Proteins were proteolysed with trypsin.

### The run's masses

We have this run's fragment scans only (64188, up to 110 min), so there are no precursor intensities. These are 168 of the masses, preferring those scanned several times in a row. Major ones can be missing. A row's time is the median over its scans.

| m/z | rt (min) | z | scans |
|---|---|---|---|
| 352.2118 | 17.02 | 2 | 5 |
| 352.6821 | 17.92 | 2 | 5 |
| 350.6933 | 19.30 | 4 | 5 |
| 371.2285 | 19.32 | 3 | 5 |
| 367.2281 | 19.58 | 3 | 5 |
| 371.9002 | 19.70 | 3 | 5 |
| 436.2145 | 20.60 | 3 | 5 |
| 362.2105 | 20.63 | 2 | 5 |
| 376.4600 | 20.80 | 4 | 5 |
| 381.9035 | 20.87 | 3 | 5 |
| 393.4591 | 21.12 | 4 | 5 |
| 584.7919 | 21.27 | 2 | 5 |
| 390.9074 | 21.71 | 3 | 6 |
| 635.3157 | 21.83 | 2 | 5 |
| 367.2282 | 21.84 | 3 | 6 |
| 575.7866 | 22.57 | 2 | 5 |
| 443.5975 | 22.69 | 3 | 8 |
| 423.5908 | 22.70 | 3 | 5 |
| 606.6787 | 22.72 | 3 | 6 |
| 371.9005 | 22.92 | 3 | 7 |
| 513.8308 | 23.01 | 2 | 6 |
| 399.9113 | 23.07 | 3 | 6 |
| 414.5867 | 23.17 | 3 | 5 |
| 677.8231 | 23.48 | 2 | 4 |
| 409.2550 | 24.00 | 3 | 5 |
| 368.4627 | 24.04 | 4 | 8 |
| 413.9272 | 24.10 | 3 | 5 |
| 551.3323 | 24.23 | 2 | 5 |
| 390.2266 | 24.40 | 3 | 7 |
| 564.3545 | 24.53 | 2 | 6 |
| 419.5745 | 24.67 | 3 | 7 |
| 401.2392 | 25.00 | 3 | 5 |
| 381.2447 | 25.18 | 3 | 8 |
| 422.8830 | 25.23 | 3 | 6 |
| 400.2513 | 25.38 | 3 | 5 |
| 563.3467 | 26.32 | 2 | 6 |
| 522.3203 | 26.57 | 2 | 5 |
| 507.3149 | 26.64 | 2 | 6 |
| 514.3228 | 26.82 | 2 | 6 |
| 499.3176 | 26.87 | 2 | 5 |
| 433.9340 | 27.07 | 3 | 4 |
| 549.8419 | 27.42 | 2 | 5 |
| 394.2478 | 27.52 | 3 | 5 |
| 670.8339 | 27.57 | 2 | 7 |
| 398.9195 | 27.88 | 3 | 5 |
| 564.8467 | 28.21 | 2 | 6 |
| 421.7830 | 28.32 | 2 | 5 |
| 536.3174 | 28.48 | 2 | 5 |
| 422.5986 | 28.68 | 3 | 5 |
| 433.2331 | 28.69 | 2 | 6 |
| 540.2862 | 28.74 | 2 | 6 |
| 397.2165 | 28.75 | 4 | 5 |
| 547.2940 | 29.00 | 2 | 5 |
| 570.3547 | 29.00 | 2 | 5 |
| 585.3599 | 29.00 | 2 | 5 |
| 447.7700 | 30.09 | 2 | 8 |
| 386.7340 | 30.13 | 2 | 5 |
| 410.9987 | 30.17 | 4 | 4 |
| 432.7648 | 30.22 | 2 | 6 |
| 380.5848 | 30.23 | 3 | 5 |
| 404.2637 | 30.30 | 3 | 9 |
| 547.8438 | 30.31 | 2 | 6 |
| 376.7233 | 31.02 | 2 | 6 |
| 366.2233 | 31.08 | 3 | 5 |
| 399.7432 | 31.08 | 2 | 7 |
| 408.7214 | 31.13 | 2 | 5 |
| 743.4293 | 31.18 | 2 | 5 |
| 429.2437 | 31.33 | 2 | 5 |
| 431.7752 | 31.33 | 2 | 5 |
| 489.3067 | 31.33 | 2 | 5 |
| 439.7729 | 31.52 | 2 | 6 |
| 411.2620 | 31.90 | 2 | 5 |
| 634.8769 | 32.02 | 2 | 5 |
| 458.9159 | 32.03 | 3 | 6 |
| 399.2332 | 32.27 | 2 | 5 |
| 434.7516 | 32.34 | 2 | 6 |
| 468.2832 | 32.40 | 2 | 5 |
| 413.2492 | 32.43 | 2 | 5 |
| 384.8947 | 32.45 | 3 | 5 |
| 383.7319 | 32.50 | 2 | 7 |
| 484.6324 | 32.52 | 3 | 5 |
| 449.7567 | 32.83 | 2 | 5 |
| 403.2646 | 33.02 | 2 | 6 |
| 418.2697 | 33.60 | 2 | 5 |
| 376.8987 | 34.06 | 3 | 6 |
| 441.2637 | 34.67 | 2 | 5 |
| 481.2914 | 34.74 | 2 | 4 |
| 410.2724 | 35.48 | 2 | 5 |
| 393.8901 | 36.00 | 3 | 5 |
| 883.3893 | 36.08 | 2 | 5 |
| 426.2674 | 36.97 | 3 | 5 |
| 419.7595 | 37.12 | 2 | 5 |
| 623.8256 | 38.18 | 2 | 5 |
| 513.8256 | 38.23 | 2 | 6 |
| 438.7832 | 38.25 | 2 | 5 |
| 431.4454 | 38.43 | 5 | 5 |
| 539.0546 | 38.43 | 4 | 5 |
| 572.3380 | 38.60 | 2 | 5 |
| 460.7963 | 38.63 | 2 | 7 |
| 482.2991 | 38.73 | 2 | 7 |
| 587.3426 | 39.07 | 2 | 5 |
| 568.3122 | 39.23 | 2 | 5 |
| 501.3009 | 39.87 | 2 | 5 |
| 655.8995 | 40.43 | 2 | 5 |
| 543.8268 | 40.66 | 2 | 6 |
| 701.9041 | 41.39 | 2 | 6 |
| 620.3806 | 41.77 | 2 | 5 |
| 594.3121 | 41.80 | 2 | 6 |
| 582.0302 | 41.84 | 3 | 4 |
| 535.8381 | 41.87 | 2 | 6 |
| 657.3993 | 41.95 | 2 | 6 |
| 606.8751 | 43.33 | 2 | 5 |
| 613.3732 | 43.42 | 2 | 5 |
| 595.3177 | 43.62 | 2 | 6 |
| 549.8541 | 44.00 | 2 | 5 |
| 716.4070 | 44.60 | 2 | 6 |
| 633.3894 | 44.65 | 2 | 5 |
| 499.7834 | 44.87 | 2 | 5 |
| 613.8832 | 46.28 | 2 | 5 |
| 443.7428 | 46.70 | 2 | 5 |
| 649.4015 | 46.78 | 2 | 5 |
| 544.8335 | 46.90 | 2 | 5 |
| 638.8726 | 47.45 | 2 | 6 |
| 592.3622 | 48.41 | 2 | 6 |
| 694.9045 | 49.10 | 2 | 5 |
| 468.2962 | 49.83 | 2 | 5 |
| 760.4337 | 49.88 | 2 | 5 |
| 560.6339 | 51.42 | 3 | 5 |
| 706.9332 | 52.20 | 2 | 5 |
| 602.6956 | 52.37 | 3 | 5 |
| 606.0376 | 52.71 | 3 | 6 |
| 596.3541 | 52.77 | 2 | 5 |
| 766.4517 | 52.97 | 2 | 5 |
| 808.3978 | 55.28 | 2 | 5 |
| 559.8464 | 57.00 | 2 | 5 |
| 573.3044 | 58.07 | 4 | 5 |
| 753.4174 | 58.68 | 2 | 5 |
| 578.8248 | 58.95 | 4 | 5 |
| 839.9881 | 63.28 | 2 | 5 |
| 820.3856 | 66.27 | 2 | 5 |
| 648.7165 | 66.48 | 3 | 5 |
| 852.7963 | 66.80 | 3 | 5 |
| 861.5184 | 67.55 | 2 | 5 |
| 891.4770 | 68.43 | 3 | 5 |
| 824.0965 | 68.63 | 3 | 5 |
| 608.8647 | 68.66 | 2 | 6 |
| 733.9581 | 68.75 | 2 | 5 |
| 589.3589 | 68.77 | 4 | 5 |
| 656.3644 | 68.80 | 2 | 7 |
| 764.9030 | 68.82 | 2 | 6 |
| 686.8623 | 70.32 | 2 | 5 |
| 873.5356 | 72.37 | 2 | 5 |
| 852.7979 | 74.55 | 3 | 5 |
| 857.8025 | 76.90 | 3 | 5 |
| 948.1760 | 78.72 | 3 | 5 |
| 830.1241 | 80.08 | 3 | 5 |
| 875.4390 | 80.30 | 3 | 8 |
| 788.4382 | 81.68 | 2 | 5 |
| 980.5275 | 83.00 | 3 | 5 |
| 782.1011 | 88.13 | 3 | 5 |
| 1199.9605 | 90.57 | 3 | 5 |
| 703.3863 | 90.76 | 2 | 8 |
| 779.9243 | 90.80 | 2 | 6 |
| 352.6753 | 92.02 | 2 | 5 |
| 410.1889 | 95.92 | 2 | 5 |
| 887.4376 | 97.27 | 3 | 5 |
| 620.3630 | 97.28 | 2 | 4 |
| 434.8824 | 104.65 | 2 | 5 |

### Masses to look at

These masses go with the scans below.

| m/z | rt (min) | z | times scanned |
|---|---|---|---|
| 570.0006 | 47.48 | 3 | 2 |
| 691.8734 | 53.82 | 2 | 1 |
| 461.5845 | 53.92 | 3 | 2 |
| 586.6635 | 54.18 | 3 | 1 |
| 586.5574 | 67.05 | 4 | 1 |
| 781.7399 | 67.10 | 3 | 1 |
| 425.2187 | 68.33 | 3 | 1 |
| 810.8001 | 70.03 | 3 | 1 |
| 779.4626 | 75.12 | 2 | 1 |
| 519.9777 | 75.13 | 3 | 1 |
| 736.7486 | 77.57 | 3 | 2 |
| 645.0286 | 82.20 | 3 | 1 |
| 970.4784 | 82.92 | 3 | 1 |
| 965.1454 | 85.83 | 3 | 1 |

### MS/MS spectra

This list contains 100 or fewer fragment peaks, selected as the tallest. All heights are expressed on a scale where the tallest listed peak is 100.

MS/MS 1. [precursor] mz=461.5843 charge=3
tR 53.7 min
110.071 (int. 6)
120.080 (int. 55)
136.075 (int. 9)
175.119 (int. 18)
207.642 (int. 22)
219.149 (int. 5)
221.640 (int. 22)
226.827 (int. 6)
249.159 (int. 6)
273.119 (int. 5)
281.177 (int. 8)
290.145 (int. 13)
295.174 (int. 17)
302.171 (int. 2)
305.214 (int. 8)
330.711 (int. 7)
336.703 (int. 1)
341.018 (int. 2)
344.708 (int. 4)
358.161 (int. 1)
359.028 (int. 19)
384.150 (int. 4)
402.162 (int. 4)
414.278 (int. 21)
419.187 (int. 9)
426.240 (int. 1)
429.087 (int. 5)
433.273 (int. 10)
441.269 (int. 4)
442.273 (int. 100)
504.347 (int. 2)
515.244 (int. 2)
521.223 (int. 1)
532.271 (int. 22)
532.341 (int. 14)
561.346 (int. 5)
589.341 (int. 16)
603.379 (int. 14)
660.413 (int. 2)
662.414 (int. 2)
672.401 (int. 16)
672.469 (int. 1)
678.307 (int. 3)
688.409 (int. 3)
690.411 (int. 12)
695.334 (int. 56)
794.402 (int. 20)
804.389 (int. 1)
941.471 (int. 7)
Peak assignments:
110.071: H immonium
120.080: F immonium
136.075: Y immonium
175.119: y1
221.640: b1^2+
273.119: y2-NH3
290.145: y2
295.174: b2^2+
305.214: cleaved tag
344.708: b3^2+
358.161: LED internal
402.162: y3-NH3
414.278: a1
419.187: y3
426.240: b4^2+
442.273: b1
515.244: y4-NH3
521.223: YLED internal
532.271: y4
561.346: a2
589.341: b2
660.413: a3
678.307: y5-NH3
688.409: b3
695.334: y5
794.402: y6
941.471: y7
Assignment: [TMTpro]-HFVYLEDR
Probability: 99%
Also possible: n/a

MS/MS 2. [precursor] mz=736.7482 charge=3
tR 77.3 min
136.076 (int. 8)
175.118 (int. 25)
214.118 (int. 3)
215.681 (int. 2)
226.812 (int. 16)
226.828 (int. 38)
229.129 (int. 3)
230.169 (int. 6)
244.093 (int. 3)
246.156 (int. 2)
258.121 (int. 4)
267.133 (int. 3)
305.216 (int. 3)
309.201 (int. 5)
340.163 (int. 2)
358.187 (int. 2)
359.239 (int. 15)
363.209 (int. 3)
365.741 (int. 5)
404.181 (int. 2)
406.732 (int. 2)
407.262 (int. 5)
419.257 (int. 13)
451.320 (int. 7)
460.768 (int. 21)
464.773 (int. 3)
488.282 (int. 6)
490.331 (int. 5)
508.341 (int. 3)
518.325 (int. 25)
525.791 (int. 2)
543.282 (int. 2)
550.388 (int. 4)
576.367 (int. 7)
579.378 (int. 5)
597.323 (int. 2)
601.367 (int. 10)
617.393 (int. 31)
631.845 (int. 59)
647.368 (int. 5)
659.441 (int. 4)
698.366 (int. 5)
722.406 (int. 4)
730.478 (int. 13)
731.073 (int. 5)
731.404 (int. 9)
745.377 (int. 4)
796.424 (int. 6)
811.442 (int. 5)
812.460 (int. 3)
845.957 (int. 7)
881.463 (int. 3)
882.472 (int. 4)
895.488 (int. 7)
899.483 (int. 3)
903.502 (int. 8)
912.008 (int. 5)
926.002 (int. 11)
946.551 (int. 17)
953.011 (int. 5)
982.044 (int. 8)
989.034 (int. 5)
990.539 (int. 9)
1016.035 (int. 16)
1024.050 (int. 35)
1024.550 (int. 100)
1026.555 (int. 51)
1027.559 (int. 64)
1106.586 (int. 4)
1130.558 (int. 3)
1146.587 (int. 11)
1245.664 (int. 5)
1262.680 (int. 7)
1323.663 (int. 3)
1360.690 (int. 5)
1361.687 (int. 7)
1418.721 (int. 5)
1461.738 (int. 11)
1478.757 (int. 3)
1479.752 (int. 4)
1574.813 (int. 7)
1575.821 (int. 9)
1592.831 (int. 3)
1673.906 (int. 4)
Peak assignments:
136.076: Y immonium
175.118: y1
229.129: y2-NH3
246.156: y2
305.216: cleaved tag
359.239: y3
419.257: b1
460.768: y7^2+
488.282: y4
490.331: a2
518.325: b2
601.367: y5
617.393: b3
631.845: y10^2+
730.478: b4
731.073: p-NH3^3+
731.404: p-NH3^3+ iso1
796.424: y13^2+
845.957: y14^2+
895.488: y15^2+
903.502: y7-NH3
946.551: b6
982.044: b14^2+
1146.587: y9-NH3
1245.664: y10-NH3
1262.680: y10
1360.690: y11-NH3
1361.687: y11-NH3 iso1
1461.738: y12-NH3
1478.757: y12
1479.752: y12 iso1
1574.813: y13-NH3
1575.821: y13-NH3 iso1
Assignment: [TMTpro]-NVVITDVNEYRLELAR
Probability: 99%
Also possible: n/a

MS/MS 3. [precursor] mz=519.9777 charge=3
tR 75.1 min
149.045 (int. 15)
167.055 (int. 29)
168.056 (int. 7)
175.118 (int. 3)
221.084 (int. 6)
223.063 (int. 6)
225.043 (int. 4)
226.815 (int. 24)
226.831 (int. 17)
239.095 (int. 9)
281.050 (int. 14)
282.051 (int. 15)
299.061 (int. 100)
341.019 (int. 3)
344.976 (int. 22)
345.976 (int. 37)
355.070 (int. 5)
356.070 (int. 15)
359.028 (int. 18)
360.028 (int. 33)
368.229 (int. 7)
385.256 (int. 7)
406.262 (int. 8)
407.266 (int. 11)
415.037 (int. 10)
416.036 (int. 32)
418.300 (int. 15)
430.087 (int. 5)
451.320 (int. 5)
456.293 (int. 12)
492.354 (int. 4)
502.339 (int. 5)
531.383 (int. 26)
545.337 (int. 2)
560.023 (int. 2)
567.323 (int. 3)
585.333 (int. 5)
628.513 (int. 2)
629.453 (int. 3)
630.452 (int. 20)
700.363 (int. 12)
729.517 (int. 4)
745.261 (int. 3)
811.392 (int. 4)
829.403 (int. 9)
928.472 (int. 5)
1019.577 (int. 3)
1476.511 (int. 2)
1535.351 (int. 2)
Peak assignments:
175.118: y1
368.229: y3-NH3
385.256: y3
418.300: b1
456.293: y4
531.383: b2
567.323: y5-H2O
585.333: y5
630.452: b3
700.363: y6
729.517: b4
811.392: y7-H2O
829.403: y7
928.472: y8
Assignment: [TMTpro]-ILVVEDEAPIR
Probability: 99%
Also possible: n/a

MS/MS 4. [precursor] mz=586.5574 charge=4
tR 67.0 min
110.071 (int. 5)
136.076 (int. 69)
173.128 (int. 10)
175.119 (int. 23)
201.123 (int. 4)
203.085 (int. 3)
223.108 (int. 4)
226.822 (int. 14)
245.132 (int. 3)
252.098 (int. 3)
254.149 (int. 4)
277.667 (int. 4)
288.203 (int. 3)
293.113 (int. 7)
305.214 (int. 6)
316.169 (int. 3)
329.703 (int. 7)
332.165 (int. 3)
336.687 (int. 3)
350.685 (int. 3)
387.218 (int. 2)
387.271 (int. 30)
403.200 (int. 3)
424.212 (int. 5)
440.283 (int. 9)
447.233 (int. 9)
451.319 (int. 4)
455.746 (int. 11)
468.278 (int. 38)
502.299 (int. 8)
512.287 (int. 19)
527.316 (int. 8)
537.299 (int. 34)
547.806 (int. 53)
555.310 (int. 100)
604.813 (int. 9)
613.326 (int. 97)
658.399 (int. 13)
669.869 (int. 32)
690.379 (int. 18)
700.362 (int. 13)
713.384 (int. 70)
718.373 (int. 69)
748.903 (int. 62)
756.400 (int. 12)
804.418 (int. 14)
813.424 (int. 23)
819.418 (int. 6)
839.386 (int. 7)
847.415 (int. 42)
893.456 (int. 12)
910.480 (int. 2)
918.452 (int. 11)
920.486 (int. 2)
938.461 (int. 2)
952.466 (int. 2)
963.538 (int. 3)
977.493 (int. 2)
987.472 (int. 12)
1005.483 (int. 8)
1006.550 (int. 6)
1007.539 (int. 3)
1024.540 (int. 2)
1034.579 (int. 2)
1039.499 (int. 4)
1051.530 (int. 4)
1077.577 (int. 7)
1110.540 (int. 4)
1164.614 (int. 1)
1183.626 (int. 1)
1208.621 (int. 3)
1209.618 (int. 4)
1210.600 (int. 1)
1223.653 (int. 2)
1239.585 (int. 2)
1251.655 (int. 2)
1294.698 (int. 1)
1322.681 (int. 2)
Peak assignments:
110.071: H immonium
136.076: Y immonium
173.128: SL-CO internal
175.119: y1
201.123: SL internal
203.085: MA internal
245.132: LM internal
288.203: y2
293.113: YE internal
305.214: cleaved tag
316.169: LMA internal
329.703: y5^2+
332.165: SLM internal
387.218: y6^2+
387.271: y3
403.200: ASLM internal
440.283: a1
447.233: y7-NH3^2+
455.746: y7^2+
468.278: b1
502.299: y4
512.287: y8^2+
527.316: a2
537.299: b2-H2O
547.806: y9^2+
555.310: b2
604.813: y10-NH3^2+
613.326: y10^2+
658.399: y5
669.869: y11^2+
690.379: a3
700.362: b3-H2O
713.384: y12^2+
718.373: b3
748.903: y13^2+
756.400: y6-NH3
804.418: y14-H2O^2+
813.424: y14^2+
819.418: a4
847.415: b4
893.456: y7-NH3
910.480: y7
918.452: b5
977.493: a6
987.472: b6-H2O
1005.483: b6
1006.550: y8-NH3
1077.577: y9-NH3
1208.621: y10-NH3
1209.618: y10-NH3 iso1
Assignment: [TMTpro]-YSYEASLMALHDRDVIR
Probability: 99%
Also possible: n/a

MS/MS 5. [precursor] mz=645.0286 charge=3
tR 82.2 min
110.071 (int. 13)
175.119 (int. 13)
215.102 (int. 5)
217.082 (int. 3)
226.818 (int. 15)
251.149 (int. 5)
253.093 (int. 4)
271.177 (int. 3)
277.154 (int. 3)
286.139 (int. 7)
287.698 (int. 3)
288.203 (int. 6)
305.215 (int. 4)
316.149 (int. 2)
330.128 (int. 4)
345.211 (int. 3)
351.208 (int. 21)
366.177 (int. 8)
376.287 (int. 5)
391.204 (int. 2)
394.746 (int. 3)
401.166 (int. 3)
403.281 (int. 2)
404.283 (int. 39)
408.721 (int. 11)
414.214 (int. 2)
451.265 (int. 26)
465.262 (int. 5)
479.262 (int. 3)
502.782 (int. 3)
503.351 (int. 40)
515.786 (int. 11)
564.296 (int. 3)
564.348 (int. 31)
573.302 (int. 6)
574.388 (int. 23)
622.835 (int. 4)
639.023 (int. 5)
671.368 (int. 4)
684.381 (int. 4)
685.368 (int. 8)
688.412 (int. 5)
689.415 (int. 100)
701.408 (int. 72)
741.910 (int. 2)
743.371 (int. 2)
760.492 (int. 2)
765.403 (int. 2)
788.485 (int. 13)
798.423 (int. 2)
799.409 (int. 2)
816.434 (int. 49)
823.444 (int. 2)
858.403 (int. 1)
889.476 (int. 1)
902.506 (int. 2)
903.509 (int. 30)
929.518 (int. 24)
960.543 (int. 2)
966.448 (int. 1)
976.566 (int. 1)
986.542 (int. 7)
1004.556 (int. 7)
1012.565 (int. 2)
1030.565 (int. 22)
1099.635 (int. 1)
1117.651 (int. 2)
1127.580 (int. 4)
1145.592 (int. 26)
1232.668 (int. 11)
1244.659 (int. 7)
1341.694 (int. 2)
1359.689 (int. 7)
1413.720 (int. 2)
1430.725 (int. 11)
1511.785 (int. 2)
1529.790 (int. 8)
Peak assignments:
110.071: H immonium
175.119: y1
215.102: DV internal
217.082: DT internal
251.149: HL internal
253.093: DH internal
271.177: y2-NH3
277.154: LY internal
286.139: VAD internal
288.203: y2
305.215: cleaved tag
316.149: VDT internal
330.128: DVD internal
351.208: y5^2+
366.177: LDH internal
376.287: a1
401.166: ADVD internal
404.283: b1
408.721: y6^2+
414.214: HLY internal
451.265: y3
465.262: y7^2+
479.262: LDHL internal
503.351: b2
515.786: y8^2+
564.296: y9-H2O^2+
564.348: y4
573.302: y9^2+
574.388: b3
622.835: y10^2+
639.023: p-H2O^3+
684.381: y5-NH3
685.368: b10^2+
689.415: b4
701.408: y5
741.910: b11^2+
760.492: a5
765.403: y13^2+
788.485: b5
798.423: y6-H2O
799.409: y6-NH3
816.434: y6
823.444: b12^2+
903.509: b6
929.518: y7
976.566: a7
986.542: b7-H2O
1004.556: b7
1012.565: y8-H2O
1030.565: y8
1099.635: b8-H2O
1117.651: b8
1127.580: y9-H2O
1145.592: y9
1232.668: b9
1244.659: y10
1359.689: y11
1430.725: y12
1511.785: y13-H2O
1529.790: y13
Assignment: [TMTpro]-VVADVDTLDHLYLR
Probability: 99%
Also possible: n/a

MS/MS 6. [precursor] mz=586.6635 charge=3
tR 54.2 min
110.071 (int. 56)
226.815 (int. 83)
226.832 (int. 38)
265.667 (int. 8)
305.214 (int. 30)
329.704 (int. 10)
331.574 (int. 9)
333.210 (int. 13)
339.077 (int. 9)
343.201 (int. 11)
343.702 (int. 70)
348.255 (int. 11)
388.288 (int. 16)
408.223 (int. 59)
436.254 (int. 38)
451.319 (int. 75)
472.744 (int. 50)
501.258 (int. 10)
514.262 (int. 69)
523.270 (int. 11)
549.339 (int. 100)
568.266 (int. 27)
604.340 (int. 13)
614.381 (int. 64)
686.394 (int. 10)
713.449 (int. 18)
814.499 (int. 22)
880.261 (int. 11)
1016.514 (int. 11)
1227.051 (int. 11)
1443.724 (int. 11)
Peak assignments:
110.071: H immonium
305.214: cleaved tag
343.702: b3^2+
408.223: b4^2+
436.254: b1
451.319: y1
472.744: b5^2+
514.262: b6-H2O^2+
523.270: b6^2+
549.339: b2
614.381: y2
686.394: b3
713.449: y3
814.499: y4
Assignment: [TMTpro]-MLHEETVYK[TMTpro]
Probability: 99%
Also possible: n/a

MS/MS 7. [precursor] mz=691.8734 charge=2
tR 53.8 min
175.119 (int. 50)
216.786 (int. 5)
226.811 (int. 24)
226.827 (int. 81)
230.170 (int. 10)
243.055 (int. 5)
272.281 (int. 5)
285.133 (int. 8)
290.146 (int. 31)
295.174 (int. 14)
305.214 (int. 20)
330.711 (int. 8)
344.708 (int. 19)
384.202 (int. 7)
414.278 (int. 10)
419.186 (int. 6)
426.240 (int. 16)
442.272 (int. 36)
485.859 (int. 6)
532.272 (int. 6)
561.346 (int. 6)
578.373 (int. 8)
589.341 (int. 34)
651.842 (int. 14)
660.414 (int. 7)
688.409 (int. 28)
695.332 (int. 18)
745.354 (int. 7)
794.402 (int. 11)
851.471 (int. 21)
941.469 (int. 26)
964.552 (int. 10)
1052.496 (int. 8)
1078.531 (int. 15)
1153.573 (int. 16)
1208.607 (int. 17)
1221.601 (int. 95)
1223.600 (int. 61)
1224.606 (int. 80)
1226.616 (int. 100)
The same neutral mass as scan 1, at another charge and at about the same time. Recurring here: scan 1's b4^2+, y1, y2, y3, y4, y5, y6 and y7.
Peak assignments:
175.119: y1
290.146: y2
305.214: cleaved tag
414.278: a1
419.186: y3
426.240: b4^2+
442.272: b1
532.272: y4
561.346: a2
589.341: b2
660.414: a3
688.409: b3
695.332: y5
794.402: y6
851.471: b4
941.469: y7
964.552: b5
Assignment: [TMTpro]-HFVYLEDR
Probability: 99%
Also possible: n/a

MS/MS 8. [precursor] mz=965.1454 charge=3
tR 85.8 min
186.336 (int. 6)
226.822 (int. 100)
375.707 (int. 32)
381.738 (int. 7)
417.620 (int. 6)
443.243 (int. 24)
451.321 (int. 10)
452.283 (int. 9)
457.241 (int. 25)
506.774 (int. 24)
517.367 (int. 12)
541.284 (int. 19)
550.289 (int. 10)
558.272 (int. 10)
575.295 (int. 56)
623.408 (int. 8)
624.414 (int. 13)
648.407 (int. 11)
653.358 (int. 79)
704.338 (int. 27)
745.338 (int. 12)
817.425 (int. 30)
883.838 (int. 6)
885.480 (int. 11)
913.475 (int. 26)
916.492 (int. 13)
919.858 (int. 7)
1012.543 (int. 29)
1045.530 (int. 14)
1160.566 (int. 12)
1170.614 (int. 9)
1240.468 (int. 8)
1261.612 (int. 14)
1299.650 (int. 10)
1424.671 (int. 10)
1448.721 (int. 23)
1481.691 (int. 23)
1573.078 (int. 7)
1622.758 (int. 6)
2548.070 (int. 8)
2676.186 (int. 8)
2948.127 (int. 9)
Peak assignments:
452.283: b1
558.272: y5-NH3
575.295: y5
653.358: b3
704.338: y6
817.425: y7
885.480: a5
913.475: b5
916.492: y8
1012.543: b6
1045.530: y9
1160.566: y10
1170.614: b8
1261.612: y11
1299.650: b9
1424.671: y12
1481.691: y13
Assignment: [TMTpro]-FSNPYVSAELGYTDEVIEPAMTR
Probability: 99%
Also possible: n/a

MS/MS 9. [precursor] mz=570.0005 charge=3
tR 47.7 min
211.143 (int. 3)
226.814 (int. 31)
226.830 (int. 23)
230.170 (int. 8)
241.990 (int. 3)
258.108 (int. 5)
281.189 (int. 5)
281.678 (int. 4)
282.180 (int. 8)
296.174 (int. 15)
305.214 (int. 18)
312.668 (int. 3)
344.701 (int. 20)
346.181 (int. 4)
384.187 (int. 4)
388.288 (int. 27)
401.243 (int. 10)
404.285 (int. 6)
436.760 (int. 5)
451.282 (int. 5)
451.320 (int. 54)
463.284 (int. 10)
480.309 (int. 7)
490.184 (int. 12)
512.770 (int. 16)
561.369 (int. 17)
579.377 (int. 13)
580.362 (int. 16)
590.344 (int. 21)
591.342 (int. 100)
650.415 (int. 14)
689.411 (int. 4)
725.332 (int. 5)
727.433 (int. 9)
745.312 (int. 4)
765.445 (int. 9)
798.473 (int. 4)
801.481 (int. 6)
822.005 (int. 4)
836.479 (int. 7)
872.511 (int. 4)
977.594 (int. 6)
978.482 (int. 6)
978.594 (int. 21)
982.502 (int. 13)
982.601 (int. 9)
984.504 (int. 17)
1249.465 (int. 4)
Peak assignments:
258.108: AAD internal
281.678: y2-NH3^2+
282.180: PLA internal
305.214: cleaved tag
451.320: y1
463.284: b2
561.369: y2-H2O
579.377: y2
591.342: b3
650.415: y3
765.445: y4
801.481: b5
836.479: y5
872.511: b6
Assignment: [TMTpro]-SAQPLAADAQK[TMTpro]
Probability: 99%
Also possible: n/a

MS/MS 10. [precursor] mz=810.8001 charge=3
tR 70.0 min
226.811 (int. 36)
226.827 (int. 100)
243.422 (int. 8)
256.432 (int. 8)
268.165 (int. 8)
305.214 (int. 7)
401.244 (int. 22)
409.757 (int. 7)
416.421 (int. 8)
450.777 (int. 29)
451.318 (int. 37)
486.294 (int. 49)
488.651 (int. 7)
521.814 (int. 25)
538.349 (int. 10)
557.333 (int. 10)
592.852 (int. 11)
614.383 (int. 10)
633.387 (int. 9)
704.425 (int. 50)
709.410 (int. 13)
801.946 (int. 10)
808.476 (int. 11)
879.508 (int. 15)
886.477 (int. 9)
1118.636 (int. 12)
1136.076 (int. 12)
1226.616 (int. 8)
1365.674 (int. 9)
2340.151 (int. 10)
Peak assignments:
268.165: APV internal
305.214: cleaved tag
451.318: y1
633.387: b4
704.425: b5
709.410: y3
808.476: y4
879.508: y5
1118.636: y8
Assignment: [TMTpro]-VSAAAPVAAAAAGPAAAVEEK[TMTpro]
Probability: 90%
Also possible: n/a

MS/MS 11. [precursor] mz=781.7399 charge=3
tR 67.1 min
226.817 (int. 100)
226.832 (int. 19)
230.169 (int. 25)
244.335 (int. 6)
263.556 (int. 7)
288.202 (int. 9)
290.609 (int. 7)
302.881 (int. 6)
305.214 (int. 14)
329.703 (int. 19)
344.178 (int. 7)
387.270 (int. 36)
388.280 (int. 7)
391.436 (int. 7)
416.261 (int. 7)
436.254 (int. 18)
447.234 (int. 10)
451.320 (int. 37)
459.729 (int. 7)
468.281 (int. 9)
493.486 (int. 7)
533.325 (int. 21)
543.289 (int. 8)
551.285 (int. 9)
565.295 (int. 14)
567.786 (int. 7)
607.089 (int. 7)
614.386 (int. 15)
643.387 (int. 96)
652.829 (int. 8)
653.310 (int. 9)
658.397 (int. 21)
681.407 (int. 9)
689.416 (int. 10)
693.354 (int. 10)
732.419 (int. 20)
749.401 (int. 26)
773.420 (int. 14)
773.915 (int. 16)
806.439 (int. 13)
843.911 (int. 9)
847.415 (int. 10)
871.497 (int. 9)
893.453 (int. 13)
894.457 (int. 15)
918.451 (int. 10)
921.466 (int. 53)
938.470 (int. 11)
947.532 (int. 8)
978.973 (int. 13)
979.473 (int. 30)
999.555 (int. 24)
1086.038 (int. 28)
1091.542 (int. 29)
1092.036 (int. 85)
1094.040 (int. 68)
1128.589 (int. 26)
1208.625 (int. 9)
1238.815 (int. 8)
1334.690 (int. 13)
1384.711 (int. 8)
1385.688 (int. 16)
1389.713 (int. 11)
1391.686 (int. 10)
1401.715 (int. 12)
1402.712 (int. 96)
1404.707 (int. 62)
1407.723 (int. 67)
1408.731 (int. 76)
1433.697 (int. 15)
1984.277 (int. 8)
Same neutral mass as scan 4, in a different charge state and at about the same time. The peaks in common include that scan's b1, b4, b5, y2, y3, y5 and y5^2+.
Peak assignments:
288.202: y2
305.214: cleaved tag
329.703: y5^2+
387.270: y3
447.234: y7-NH3^2+
468.281: b1
658.397: y5
773.420: y6
847.415: b4
893.453: y7-NH3
918.451: b5
921.466: b13^2+
938.470: y16^2+
978.973: b14^2+
979.473: b14^2+ iso1
1208.625: y10-NH3
1408.731: y12-NH3
Assignment: [TMTpro]-YSYEASLMALHDRDVIR
Probability: 99%
Also possible: n/a
Apparently also in the isolation window: [TMTpro]-MEQLDLNQIR (2+), giving y3 416.261, b2 565.295, y5 643.387, b3 693.354, b4 806.439, y7 871.497, y8 999.555

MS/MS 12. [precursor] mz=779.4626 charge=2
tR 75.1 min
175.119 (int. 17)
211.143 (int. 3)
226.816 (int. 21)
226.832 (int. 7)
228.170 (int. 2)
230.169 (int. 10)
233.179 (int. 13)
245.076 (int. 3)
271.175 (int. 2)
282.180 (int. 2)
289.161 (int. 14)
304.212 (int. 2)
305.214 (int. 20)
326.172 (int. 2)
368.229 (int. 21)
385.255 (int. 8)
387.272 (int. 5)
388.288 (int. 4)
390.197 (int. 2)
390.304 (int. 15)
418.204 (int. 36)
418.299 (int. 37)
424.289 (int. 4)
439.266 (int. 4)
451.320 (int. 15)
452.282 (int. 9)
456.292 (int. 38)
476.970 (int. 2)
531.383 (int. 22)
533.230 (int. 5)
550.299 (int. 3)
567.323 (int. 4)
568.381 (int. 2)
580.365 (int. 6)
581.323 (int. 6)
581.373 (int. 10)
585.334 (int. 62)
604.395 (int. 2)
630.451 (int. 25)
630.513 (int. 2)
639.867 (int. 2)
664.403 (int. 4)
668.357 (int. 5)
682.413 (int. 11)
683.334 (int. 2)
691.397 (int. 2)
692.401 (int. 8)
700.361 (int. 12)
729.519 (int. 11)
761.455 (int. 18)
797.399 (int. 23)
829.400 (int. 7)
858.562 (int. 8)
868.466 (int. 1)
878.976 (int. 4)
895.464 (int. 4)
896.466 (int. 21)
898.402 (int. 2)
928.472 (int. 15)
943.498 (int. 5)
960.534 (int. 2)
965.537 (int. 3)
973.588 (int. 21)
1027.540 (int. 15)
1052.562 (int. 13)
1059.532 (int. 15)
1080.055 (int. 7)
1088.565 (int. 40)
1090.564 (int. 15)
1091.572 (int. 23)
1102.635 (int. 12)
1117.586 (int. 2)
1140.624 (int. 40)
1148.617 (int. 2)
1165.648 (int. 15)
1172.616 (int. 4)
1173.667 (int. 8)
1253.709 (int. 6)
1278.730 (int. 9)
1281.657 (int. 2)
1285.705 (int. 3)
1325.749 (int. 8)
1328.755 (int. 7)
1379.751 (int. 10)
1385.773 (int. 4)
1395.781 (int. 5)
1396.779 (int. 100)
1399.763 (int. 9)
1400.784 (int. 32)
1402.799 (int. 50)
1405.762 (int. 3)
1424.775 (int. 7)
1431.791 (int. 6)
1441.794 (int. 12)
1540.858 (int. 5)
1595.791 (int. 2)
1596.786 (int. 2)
The same neutral mass as scan 3, at another charge and at about the same time. Recurring here: that scan's b4, y1, y3, y4, y5, y6, y7 and y8.
Peak assignments:
175.119: y1
271.175: y2-NH3
282.180: API internal
305.214: cleaved tag
368.229: y3-NH3
385.255: y3
390.304: a1
418.299: b1
439.266: y4-NH3
456.292: y4
531.383: b2
567.323: y5-H2O
585.334: y5
630.451: b3
683.334: y6-NH3
700.361: y6
729.519: b4
829.400: y7
858.562: b5
928.472: y8
973.588: b6
1027.540: y9
1102.635: b7
1140.624: y10
1173.667: b8
Assignment: [TMTpro]-ILVVEDEAPIR
Probability: 99%
Also possible: n/a
Apparently also in the isolation window: [TMTpro]-FESEVYILSK[TMTpro]DEGGR (3+), giving y3 289.161, y4 418.204, y5 533.230, b2 581.323, b3 668.357, b4 797.399, b5 896.466, y6 965.537, y7 1052.562, b6 1059.532, y8 1165.648, b7 1172.616, y9 1278.730, b8 1285.705, y10 1441.794, y11 1540.858

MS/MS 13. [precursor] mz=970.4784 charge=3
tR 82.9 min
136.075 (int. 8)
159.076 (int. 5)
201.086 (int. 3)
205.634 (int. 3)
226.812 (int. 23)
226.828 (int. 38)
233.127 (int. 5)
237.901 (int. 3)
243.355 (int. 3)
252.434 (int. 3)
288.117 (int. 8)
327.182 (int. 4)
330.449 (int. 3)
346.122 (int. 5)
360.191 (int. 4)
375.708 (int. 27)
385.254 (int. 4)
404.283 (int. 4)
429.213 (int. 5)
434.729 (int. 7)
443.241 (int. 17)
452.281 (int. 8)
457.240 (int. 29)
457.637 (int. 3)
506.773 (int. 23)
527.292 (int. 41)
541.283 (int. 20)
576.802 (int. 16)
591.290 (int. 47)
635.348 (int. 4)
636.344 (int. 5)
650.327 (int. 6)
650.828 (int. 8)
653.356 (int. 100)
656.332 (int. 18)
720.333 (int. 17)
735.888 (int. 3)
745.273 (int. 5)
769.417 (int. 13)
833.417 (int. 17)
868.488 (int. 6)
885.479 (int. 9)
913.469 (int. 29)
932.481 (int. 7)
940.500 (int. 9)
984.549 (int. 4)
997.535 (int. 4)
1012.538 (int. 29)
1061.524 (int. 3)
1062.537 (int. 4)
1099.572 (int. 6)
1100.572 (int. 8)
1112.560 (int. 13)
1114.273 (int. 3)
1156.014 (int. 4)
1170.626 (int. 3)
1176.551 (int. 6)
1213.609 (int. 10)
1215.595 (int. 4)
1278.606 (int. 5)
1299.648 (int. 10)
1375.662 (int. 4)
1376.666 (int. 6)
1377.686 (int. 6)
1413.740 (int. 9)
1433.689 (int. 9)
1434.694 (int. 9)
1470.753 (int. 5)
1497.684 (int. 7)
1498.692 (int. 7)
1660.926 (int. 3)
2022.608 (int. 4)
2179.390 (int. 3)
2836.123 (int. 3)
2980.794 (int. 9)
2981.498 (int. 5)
Compared with scan 8, this peptide measures about 16.00 Da heavier. The peaks in common include scan 8's b1, b3, b5, b6 and b9. Moved by the same mass: that scan's y5 to 591.290, y6 to 720.333, y7 to 833.417, y8 to 932.481, y9 to 1061.524.
Peak assignments:
136.075: Y immonium
288.117: SAE internal
346.122: TDE internal
360.191: PYV internal
452.281: b1
527.292: y5-CH4SO
591.290: y5
635.348: b3-H2O
653.356: b3
656.332: y6-CH4SO
720.333: y6
769.417: y7-CH4SO
833.417: y7
868.488: y8-CH4SO
885.479: a5
913.469: b5
932.481: y8
984.549: a6
1012.538: b6
1061.524: y9
1099.572: b7
1112.560: y10-CH4SO
1176.551: y10
1213.609: y11-CH4SO
1299.648: b9
1376.666: y12-CH4SO
1433.689: y13-CH4SO
1434.694: y13-CH4SO iso1
1497.684: y13
1498.692: y13 iso1
Assignment: [TMTpro]-FSNPYVSAELGYTDEVIEPAM[Oxidation]TR
Probability: 99%
Also possible: n/a

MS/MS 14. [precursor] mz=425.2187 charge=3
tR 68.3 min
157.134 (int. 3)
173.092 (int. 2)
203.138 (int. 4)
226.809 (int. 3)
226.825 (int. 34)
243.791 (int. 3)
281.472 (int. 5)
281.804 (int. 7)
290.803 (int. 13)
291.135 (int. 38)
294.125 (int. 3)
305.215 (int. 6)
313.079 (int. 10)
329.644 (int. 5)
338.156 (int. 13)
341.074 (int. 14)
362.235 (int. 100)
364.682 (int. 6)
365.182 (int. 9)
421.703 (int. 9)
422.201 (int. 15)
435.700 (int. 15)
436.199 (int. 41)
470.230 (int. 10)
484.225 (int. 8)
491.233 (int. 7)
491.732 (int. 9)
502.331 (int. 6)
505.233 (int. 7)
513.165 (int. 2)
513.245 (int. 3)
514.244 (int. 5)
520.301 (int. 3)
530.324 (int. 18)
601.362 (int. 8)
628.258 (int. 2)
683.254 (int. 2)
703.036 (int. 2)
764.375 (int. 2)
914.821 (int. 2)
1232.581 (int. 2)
Peak assignments: none made
Assignment: unidentified

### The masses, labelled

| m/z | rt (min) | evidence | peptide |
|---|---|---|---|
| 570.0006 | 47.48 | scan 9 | [TMTpro]-SAQPLAADAQK[TMTpro] |
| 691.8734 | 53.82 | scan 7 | [TMTpro]-HFVYLEDR |
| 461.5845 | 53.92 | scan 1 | [TMTpro]-HFVYLEDR |
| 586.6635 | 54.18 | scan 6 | [TMTpro]-MLHEETVYK[TMTpro] |
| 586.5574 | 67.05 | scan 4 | [TMTpro]-YSYEASLMALHDRDVIR |
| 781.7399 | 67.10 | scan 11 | [TMTpro]-YSYEASLMALHDRDVIR |
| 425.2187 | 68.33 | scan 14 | unknown |
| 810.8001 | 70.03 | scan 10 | [TMTpro]-VSAAAPVAAAAAGPAAAVEEK[TMTpro] |
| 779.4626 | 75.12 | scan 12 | [TMTpro]-ILVVEDEAPIR |
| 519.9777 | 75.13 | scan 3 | [TMTpro]-ILVVEDEAPIR |
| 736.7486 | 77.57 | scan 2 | [TMTpro]-NVVITDVNEYRLELAR |
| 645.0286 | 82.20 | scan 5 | [TMTpro]-VVADVDTLDHLYLR |
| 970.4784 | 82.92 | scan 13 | [TMTpro]-FSNPYVSAELGYTDEVIEPAM[Oxidation]TR |
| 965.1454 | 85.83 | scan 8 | [TMTpro]-FSNPYVSAELGYTDEVIEPAMTR |